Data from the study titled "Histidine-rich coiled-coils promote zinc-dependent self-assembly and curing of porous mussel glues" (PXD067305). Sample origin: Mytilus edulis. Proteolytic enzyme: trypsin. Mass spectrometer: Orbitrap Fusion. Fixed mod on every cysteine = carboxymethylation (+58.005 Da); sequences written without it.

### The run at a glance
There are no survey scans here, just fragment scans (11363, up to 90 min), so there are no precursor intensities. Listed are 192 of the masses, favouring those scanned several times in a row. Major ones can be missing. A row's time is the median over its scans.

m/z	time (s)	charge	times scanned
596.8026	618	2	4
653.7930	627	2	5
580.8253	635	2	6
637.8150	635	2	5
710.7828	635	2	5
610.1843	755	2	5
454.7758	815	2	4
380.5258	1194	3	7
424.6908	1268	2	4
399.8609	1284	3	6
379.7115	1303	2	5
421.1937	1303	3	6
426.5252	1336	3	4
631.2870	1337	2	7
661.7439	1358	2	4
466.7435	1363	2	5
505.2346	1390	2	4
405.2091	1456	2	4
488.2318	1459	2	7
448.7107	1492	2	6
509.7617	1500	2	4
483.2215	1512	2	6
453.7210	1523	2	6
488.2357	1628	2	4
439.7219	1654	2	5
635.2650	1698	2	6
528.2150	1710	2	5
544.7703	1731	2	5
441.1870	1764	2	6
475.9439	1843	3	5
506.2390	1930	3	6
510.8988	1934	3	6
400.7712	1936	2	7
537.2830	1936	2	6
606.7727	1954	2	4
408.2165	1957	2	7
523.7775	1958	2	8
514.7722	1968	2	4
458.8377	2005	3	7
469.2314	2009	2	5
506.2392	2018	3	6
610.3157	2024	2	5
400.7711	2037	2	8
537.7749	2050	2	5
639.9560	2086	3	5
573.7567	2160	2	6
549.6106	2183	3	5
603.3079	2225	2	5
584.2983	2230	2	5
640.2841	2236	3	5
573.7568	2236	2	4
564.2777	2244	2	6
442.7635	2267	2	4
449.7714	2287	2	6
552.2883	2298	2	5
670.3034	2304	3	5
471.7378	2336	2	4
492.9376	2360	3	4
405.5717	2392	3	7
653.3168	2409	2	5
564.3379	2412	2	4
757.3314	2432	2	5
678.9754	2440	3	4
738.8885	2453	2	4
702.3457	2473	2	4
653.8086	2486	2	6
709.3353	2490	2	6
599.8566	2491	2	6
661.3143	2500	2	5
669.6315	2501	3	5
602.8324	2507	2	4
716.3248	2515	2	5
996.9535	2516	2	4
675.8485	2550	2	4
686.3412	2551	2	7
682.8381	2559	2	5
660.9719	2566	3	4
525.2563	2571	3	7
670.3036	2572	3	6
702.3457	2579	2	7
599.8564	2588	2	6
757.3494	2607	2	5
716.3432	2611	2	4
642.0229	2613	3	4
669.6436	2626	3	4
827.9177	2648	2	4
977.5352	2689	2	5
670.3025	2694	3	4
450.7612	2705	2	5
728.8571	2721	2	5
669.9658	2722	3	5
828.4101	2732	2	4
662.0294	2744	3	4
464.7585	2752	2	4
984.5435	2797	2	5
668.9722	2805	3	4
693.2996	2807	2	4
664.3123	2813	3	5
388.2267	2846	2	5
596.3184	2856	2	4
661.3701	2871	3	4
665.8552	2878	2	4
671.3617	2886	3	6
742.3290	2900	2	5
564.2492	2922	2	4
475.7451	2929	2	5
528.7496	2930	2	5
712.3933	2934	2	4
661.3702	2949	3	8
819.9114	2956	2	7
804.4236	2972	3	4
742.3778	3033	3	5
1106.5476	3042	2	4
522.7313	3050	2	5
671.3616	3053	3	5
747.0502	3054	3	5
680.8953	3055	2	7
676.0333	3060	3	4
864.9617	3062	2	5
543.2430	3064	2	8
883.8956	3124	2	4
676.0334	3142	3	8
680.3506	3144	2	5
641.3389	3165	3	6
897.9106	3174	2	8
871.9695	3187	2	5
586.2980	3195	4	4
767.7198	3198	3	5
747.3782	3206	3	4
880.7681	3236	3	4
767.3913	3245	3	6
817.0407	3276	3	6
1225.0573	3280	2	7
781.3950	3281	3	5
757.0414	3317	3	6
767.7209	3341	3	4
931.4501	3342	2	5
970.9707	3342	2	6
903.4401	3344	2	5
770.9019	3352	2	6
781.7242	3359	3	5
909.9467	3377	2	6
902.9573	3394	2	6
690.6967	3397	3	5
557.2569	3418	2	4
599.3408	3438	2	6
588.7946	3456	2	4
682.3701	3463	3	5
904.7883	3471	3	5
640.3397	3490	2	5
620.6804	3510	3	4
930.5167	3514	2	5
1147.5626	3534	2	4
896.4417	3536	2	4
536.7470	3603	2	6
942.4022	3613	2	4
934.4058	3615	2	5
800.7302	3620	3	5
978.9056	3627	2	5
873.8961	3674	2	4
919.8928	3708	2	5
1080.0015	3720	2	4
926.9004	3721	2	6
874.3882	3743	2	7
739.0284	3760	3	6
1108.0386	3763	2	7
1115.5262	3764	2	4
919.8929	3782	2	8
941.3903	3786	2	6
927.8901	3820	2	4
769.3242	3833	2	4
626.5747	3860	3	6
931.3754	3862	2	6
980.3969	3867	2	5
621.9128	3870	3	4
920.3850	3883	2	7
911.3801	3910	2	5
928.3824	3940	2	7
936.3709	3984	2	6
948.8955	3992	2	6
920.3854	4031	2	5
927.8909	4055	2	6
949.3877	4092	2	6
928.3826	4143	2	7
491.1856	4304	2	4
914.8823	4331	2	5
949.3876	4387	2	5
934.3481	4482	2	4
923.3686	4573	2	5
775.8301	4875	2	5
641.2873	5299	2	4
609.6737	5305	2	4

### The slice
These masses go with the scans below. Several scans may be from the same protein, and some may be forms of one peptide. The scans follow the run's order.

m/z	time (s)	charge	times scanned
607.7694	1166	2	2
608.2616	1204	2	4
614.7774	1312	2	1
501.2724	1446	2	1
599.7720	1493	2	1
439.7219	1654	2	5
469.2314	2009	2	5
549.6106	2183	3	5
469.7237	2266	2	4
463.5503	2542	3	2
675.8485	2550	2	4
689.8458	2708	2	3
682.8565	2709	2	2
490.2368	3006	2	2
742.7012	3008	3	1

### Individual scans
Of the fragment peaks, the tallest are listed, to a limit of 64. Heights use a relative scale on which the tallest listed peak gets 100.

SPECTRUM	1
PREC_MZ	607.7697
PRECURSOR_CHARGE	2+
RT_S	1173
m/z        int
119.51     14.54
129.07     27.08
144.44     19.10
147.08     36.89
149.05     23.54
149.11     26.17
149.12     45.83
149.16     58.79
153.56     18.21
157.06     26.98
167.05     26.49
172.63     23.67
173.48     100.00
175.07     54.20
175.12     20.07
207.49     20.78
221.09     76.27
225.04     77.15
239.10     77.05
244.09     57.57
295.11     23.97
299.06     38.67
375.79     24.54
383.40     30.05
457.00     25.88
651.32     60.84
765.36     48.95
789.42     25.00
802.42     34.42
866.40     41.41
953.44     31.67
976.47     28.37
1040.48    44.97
Match: SSSSTNEM(ox)TVR (prob. 99%)
Fragment ions: 147.08 (a2) | 157.06 (b2-H2O) | 175.07 (b2) | 175.12 (y1) | 244.09 (b3-H2O) | 651.32 (y5) | 765.36 (y6) | 866.40 (y7) | 953.44 (y8) | 976.47 (y9-CH4SO) | 1040.48 (y9)

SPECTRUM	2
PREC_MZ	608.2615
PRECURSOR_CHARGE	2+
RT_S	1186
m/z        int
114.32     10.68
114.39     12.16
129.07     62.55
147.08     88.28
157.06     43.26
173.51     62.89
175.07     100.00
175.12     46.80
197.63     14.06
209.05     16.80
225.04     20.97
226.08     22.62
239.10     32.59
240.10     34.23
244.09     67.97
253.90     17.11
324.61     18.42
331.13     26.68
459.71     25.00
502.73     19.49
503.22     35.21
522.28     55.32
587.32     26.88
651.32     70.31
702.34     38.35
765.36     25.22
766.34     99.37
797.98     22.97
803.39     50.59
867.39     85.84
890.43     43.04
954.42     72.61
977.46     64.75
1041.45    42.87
Relative to scan 1, this peptide measures about 0.98 Da heavier. Recurring here: scan 1's b2, y1 and y5. Moved by the same mass: scan 1's y6 to 766.34, y7 to 867.39, y8 to 954.42, y9 to 1041.45.
Match: SSSSTN(deam)EM(ox)TVR (prob. 98%)
Fragment ions: 147.08 (a2) | 157.06 (b2-H2O) | 175.07 (b2) | 175.12 (y1) | 244.09 (b3-H2O) | 331.13 (b4-H2O) | 522.28 (y4) | 587.32 (y5-CH4SO) | 651.32 (y5) | 702.34 (y6-CH4SO) | 766.34 (y6) | 803.39 (y7-CH4SO) | 867.39 (y7) | 890.43 (y8-CH4SO) | 954.42 (y8) | 977.46 (y9-CH4SO) | 1041.45 (y9)

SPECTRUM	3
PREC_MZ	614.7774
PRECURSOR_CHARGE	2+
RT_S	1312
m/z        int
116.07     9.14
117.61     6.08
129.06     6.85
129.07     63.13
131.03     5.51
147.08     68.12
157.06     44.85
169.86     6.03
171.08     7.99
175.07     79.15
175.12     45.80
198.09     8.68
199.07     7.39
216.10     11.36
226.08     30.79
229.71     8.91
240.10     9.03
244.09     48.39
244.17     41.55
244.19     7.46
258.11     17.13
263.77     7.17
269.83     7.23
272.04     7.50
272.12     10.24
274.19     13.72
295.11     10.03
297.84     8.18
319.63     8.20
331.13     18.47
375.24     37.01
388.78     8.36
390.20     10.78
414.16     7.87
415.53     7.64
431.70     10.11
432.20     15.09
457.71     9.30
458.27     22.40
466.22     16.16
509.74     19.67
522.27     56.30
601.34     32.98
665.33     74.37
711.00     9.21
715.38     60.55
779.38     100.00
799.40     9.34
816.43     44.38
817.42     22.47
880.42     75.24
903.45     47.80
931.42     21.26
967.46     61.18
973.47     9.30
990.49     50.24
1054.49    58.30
Relative to scan 1, the neutral mass is about 14.02 Da heavier. The peaks in common include that scan's b2 and y1. Shifted by that mass: that scan's y5 to 665.33, y6 to 779.38, y7 to 880.42, y8 to 967.46, y9 to 1054.49.
Match: SSSSTNE(me)M(ox)TVR (prob. 90%)
Fragment ions: 147.08 (a2) | 157.06 (b2-H2O) | 175.07 (b2) | 175.12 (y1) | 198.09 (TN-H2O internal) | 216.10 (TN internal) | 240.10 (NE(me)-H2O internal) | 244.09 (b3-H2O) | 258.11 (NE(me) internal) | 274.19 (y2) | 331.13 (b4-H2O) | 375.24 (y3) | 390.20 (y6^2) | 431.70 (y7-H2O^2) | 432.20 (y7-NH3^2) | 458.27 (y4-CH4SO) | 522.27 (y4) | 601.34 (y5-CH4SO) | 665.33 (y5) | 715.38 (y6-CH4SO) | 779.38 (y6) | 816.43 (y7-CH4SO) | 880.42 (y7) | 903.45 (y8-CH4SO) | 967.46 (y8) | 990.49 (y9-CH4SO) | 1054.49 (y9)

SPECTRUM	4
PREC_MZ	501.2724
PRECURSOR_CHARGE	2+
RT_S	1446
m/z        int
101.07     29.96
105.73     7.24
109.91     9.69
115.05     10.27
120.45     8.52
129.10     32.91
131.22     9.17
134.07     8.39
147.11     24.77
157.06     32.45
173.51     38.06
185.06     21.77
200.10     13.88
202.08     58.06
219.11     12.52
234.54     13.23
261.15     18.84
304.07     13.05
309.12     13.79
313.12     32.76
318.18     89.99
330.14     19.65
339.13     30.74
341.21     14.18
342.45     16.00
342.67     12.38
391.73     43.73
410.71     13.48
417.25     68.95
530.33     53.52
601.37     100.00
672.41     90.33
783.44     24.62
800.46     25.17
Match: SNQAALVGNK (prob. 99%)
Fragment ions: 101.07 (immonium Q) | 129.10 (y1-H2O) | 147.11 (y1) | 185.06 (b2-NH3) | 200.10 (QA internal) | 202.08 (b2) | 261.15 (y2) | 313.12 (b3-NH3) | 318.18 (y3) | 330.14 (b3) | 417.25 (y4) | 530.33 (y5) | 601.37 (y6) | 672.41 (y7) | 783.44 (y8-NH3) | 800.46 (y8)

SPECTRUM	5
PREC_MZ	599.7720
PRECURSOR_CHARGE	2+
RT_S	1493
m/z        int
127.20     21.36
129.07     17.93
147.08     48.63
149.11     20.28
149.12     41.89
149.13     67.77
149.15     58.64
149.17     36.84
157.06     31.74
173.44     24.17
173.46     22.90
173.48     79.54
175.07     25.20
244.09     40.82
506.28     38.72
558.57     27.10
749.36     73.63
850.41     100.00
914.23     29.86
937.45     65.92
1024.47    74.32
Against scan 1, this peptide measures about 16.00 Da lighter. Shared peaks include that scan's b2. Moved by the same mass: that scan's y6 to 749.36, y7 to 850.41, y8 to 937.45, y9 to 1024.47.
Match: SSSSTNEMTVR (prob. 99%)
Fragment ions: 147.08 (a2) | 157.06 (b2-H2O) | 175.07 (b2) | 244.09 (b3-H2O) | 506.28 (y4) | 749.36 (y6) | 850.41 (y7) | 937.45 (y8) | 1024.47 (y9)

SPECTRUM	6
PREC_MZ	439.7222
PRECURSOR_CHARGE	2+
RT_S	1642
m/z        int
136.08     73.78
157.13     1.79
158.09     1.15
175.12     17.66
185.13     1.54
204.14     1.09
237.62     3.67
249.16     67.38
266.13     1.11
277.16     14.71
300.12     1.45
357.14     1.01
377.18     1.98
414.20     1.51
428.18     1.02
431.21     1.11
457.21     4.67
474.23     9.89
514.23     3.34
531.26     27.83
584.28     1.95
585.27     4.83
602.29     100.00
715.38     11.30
Match: YLAGPSDR (prob. 99%)
Fragment ions: 136.08 (immonium Y) | 157.13 (LA-CO internal) | 158.09 (y1-NH3) | 175.12 (y1) | 185.13 (LA internal) | 237.62 (y4^2) | 249.16 (a2) | 266.13 (y5^2) | 277.16 (b2) | 300.12 (PSD internal) | 357.14 (GPSD internal) | 377.18 (y3) | 431.21 (precursor-NH3^2) | 457.21 (y4-NH3) | 474.23 (y4) | 514.23 (y5-NH3) | 531.26 (y5) | 584.28 (y6-H2O) | 585.27 (y6-NH3) | 602.29 (y6) | 715.38 (y7)

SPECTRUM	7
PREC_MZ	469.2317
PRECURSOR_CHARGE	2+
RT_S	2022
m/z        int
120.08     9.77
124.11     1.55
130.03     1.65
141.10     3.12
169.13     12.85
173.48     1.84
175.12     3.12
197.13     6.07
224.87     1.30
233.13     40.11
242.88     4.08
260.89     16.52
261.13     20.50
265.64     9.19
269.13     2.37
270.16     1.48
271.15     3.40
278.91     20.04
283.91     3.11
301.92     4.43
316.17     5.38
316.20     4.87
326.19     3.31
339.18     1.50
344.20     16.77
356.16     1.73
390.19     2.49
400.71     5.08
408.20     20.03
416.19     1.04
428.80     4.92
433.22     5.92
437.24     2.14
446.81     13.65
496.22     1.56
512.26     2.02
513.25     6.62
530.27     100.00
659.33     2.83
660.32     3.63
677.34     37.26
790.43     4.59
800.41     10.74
Match: M(ox)LFPGNSR (prob. 99%)
Fragment ions: 120.08 (immonium F) | 175.12 (y1) | 197.13 (b2-CH4SO) | 233.13 (a2) | 261.13 (b2) | 265.64 (y5^2) | 269.13 (PGN internal) | 339.18 (y6^2) | 344.20 (b3-CH4SO) | 356.16 (PGNS internal) | 390.19 (b3-H2O) | 408.20 (b3) | 416.19 (y4-NH3) | 433.22 (y4) | 437.24 (precursor-CH4SO^2) | 512.26 (y5-H2O) | 513.25 (y5-NH3) | 530.27 (y5) | 659.33 (y6-H2O) | 660.32 (y6-NH3) | 677.34 (y6) | 790.43 (y7)

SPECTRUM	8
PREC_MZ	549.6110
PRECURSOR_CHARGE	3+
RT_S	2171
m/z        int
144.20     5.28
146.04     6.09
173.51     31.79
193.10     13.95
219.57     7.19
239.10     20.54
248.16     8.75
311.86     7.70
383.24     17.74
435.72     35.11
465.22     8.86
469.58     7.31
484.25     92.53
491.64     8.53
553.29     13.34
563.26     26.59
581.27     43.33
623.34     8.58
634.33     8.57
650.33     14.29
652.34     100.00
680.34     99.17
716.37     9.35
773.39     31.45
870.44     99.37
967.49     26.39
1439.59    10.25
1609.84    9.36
Match: SRYSSVPPGYFASTK (prob. 90%)
Fragment ions: 248.16 (y2) | 435.72 (y8^2) | 465.22 (PGYF internal) | 484.25 (y9^2) | 563.26 (b5-H2O) | 581.27 (b5) | 652.34 (a6) | 680.34 (b6) | 773.39 (y7) | 870.44 (y8) | 967.49 (y9)

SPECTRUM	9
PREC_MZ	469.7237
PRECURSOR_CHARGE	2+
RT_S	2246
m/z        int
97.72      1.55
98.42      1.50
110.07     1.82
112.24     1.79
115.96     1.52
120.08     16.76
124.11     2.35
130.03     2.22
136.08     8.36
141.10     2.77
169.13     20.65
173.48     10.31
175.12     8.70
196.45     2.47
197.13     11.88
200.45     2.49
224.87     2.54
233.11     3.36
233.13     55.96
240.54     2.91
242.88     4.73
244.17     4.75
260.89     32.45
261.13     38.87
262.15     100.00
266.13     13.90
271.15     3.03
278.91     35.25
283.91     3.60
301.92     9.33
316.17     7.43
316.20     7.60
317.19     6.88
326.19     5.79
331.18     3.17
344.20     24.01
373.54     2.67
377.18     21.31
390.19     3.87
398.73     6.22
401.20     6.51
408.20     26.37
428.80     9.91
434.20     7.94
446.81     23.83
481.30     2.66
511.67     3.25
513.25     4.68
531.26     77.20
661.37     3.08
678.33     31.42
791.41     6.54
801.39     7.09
Compared with scan 7, the neutral mass is about 0.98 Da heavier. Recurring here: scan 7's b2, b3 and y1. Moved by the same mass, divided by the ion's charge: that scan's y4 to 434.20, y5 to 531.26, y5^2 to 266.13, y6 to 678.33, y7 to 791.41.
Match: M(ox)LFPGN(deam)SR (prob. 99%)
Fragment ions: 120.08 (immonium F) | 175.12 (y1) | 197.13 (b2-CH4SO) | 233.13 (a2) | 261.13 (b2) | 262.15 (y2) | 266.13 (y5^2) | 344.20 (b3-CH4SO) | 377.18 (y3) | 390.19 (b3-H2O) | 408.20 (b3) | 434.20 (y4) | 513.25 (y5-H2O) | 531.26 (y5) | 678.33 (y6) | 791.41 (y7)

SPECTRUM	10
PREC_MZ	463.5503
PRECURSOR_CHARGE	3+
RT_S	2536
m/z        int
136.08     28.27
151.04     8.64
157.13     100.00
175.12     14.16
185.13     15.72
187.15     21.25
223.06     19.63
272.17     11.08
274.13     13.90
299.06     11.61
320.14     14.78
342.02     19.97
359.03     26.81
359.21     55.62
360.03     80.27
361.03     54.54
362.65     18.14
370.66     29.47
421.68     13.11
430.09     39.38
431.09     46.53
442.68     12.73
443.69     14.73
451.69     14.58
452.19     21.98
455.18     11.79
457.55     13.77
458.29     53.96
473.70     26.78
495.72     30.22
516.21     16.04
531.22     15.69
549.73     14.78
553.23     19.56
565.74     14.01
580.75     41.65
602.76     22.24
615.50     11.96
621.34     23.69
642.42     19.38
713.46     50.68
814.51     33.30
Match: ALVDTETYVSPR + a calcium ion in place of two protons (+37.947 Da) (site open) (prob. 90%)
Fragment ions: 136.08 (immonium Y) | 157.13 (a2) | 175.12 (y1) | 185.13 (b2) | 272.17 (y2) | 359.21 (y3) | 457.55 (precursor-H2O^3) | 495.72 (y8^2) | 553.23 (y9^2) | 602.76 (y10^2) | 621.34 (y5)

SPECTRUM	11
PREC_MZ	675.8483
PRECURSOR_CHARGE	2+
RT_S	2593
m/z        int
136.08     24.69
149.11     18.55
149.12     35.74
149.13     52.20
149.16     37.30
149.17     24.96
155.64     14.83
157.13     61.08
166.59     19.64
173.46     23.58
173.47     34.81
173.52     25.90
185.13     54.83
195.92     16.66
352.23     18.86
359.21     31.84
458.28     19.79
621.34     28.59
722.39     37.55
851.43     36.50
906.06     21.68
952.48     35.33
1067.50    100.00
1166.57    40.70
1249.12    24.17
Relative to scan 10, this peptide measures about 37.95 Da lighter. The peaks in common include scan 10's b2, y3 and y5.
Match: ALVDTETYVSPR (prob. 99%)
Fragment ions: 136.08 (immonium Y) | 157.13 (a2) | 185.13 (b2) | 359.21 (y3) | 458.28 (y4) | 621.34 (y5) | 722.39 (y6) | 851.43 (y7) | 952.48 (y8) | 1067.50 (y9) | 1166.57 (y10)

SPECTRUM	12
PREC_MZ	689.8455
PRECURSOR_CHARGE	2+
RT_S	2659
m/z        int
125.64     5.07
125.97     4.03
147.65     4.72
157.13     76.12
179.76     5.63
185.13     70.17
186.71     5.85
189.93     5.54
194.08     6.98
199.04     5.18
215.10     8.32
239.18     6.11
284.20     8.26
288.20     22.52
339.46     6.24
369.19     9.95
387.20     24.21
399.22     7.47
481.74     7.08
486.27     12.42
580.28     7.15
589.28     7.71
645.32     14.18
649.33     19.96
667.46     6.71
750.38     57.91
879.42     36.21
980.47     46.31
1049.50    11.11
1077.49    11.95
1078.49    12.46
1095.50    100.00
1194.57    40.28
Against scan 11, this peptide measures about 27.99 Da heavier. The peaks in common include scan 11's b2. Moved by the same mass: scan 11's y3 to 387.20, y4 to 486.27, y5 to 649.33, y6 to 750.38, y7 to 879.42.
Match: ALVDTETYVS(fo)PR (prob. 85%)
Fragment ions: 157.13 (a2) | 185.13 (b2) | 215.10 (VD internal) | 284.20 (b3) | 369.19 (y3-H2O) | 387.20 (y3) | 399.22 (b4) | 481.74 (y8-H2O^2) | 486.27 (y4) | 589.28 (y10-NH3^2) | 645.32 (y11-H2O^2) | 649.33 (y5) | 750.38 (y6) | 879.42 (y7) | 980.47 (y8) | 1077.49 (y9-H2O) | 1095.50 (y9) | 1194.57 (y10)

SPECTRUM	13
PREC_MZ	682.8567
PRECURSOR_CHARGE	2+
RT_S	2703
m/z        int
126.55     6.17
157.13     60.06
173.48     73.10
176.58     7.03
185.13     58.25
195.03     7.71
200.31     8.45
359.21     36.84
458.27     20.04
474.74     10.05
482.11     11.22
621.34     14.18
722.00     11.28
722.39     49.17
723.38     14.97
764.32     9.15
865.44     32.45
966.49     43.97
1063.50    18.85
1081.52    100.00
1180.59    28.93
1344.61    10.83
Relative to scan 11, the neutral mass is about 14.02 Da heavier. Shared peaks include that scan's b2, y3, y4, y5 and y6. Shifted by that mass: scan 11's y7 to 865.44, y8 to 966.49, y9 to 1081.52, y10 to 1180.59.
Match: ALVDTE(me)TYVSPR (prob. 90%)
Fragment ions: 157.13 (a2) | 185.13 (b2) | 359.21 (y3) | 458.27 (y4) | 474.74 (y8-H2O^2) | 621.34 (y5) | 722.39 (y6) | 865.44 (y7) | 966.49 (y8) | 1063.50 (y9-H2O) | 1081.52 (y9) | 1180.59 (y10)

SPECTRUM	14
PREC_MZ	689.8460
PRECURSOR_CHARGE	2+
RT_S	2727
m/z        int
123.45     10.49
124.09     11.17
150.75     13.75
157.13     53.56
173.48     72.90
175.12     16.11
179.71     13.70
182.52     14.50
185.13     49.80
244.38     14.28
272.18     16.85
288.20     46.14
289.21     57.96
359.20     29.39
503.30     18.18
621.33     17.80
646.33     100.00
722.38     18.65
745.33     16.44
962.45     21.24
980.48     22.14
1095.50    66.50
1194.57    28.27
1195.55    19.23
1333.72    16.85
Same precursor as scan 12. A modification may sit on another residue here, which would move the fragments between the two sites. The peaks in common include scan 12's b2, y8, y9 and y10.
Match: ALVDT(fo)ETYVSPR (prob. 85%)
Fragment ions: 157.13 (a2) | 175.12 (y1) | 185.13 (b2) | 272.18 (y2) | 359.20 (y3) | 722.38 (y6) | 962.45 (y8-H2O) | 980.48 (y8) | 1095.50 (y9) | 1194.57 (y10)

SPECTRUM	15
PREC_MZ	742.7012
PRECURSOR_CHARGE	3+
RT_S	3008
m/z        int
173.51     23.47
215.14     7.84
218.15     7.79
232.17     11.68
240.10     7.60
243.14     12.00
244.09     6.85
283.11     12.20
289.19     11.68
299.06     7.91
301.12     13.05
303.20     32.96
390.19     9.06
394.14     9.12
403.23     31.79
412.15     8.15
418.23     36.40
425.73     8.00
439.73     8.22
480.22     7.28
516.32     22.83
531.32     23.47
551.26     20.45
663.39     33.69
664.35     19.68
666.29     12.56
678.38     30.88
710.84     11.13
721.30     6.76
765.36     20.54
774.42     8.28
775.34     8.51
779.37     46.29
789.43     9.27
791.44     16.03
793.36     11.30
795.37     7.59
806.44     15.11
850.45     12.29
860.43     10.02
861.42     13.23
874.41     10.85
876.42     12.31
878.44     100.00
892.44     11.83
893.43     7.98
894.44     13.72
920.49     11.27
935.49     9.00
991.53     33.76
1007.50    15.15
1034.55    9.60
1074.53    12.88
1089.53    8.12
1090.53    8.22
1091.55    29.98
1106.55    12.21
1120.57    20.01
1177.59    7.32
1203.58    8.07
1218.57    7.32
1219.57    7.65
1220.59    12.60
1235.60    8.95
Match: unknown

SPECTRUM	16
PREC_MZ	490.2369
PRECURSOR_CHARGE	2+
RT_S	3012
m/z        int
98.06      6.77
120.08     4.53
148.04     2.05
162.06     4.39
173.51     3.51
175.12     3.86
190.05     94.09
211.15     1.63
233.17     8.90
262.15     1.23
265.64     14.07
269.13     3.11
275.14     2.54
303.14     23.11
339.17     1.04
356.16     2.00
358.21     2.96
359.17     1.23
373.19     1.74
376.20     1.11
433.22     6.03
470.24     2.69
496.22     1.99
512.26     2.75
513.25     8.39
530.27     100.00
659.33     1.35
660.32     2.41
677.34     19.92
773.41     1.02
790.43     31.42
Against scan 7, the neutral mass is about 42.01 Da heavier. Shared peaks include that scan's y1, y4, y5, y5^2, y6, y6^2 and y7. Moved by the same mass: that scan's b2 to 303.14.
Match: (ac)-M(ox)LFPGNSR (prob. 99%)
Fragment ions: 120.08 (immonium F) | 162.06 (a1) | 175.12 (y1) | 190.05 (b1) | 262.15 (y2) | 265.64 (y5^2) | 269.13 (PGN internal) | 275.14 (a2) | 303.14 (b2) | 339.17 (y6^2) | 356.16 (PGNS internal) | 358.21 (LFP internal) | 359.17 (y3-NH3) | 376.20 (y3) | 433.22 (y4) | 512.26 (y5-H2O) | 513.25 (y5-NH3) | 530.27 (y5) | 659.33 (y6-H2O) | 660.32 (y6-NH3) | 677.34 (y6) | 790.43 (y7)

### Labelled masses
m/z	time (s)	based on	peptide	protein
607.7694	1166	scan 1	SSSSTNEM(ox)TVR	Uncharacterized protein (A0A8S3QCA1)
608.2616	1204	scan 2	SSSSTN(deam)EM(ox)TVR	Uncharacterized protein (A0A8S3QCA1)
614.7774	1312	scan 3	SSSSTNE(me)M(ox)TVR	Uncharacterized protein (A0A8S3QCA1)
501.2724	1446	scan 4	SNQAALVGNK	a variant or close relative of Uncharacterized protein (A0A8S3QCA1)
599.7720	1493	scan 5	SSSSTNEMTVR	Uncharacterized protein (A0A8S3QCA1)
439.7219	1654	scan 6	YLAGPSDR	Uncharacterized protein (A0A8S3QCA1)
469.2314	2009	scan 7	M(ox)LFPGNSR	Uncharacterized protein (A0A8S3QCA1)
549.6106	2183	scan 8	SRYSSVPPGYFASTK	Uncharacterized protein (A0A8S3QCA1)
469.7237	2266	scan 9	M(ox)LFPGN(deam)SR	Uncharacterized protein (A0A8S3QCA1)
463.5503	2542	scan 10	ALVDTETYVSPR with a calcium ion in place of two protons (+37.947 Da); the site is not settled	a variant or close relative of Uncharacterized protein (A0A8S3QCA1)
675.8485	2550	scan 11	ALVDTETYVSPR	a variant or close relative of Uncharacterized protein (A0A8S3QCA1)
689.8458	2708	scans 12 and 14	ALVDT(fo)ETYVSPR	a variant or close relative of Uncharacterized protein (A0A8S3QCA1)
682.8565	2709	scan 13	ALVDTE(me)TYVSPR	a variant or close relative of Uncharacterized protein (A0A8S3QCA1)
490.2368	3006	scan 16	(ac)-M(ox)LFPGNSR	Uncharacterized protein (A0A8S3QCA1)
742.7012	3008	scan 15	unknown	-

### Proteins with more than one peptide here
- Scans 1, 2, 3, 4, 5, 6, 7, 8, 9, 10, 11, 12, 13, 14 and 16: 6 peptides of Uncharacterized protein (MEDL_7520, A0A8S3QCA1) or of its close relatives.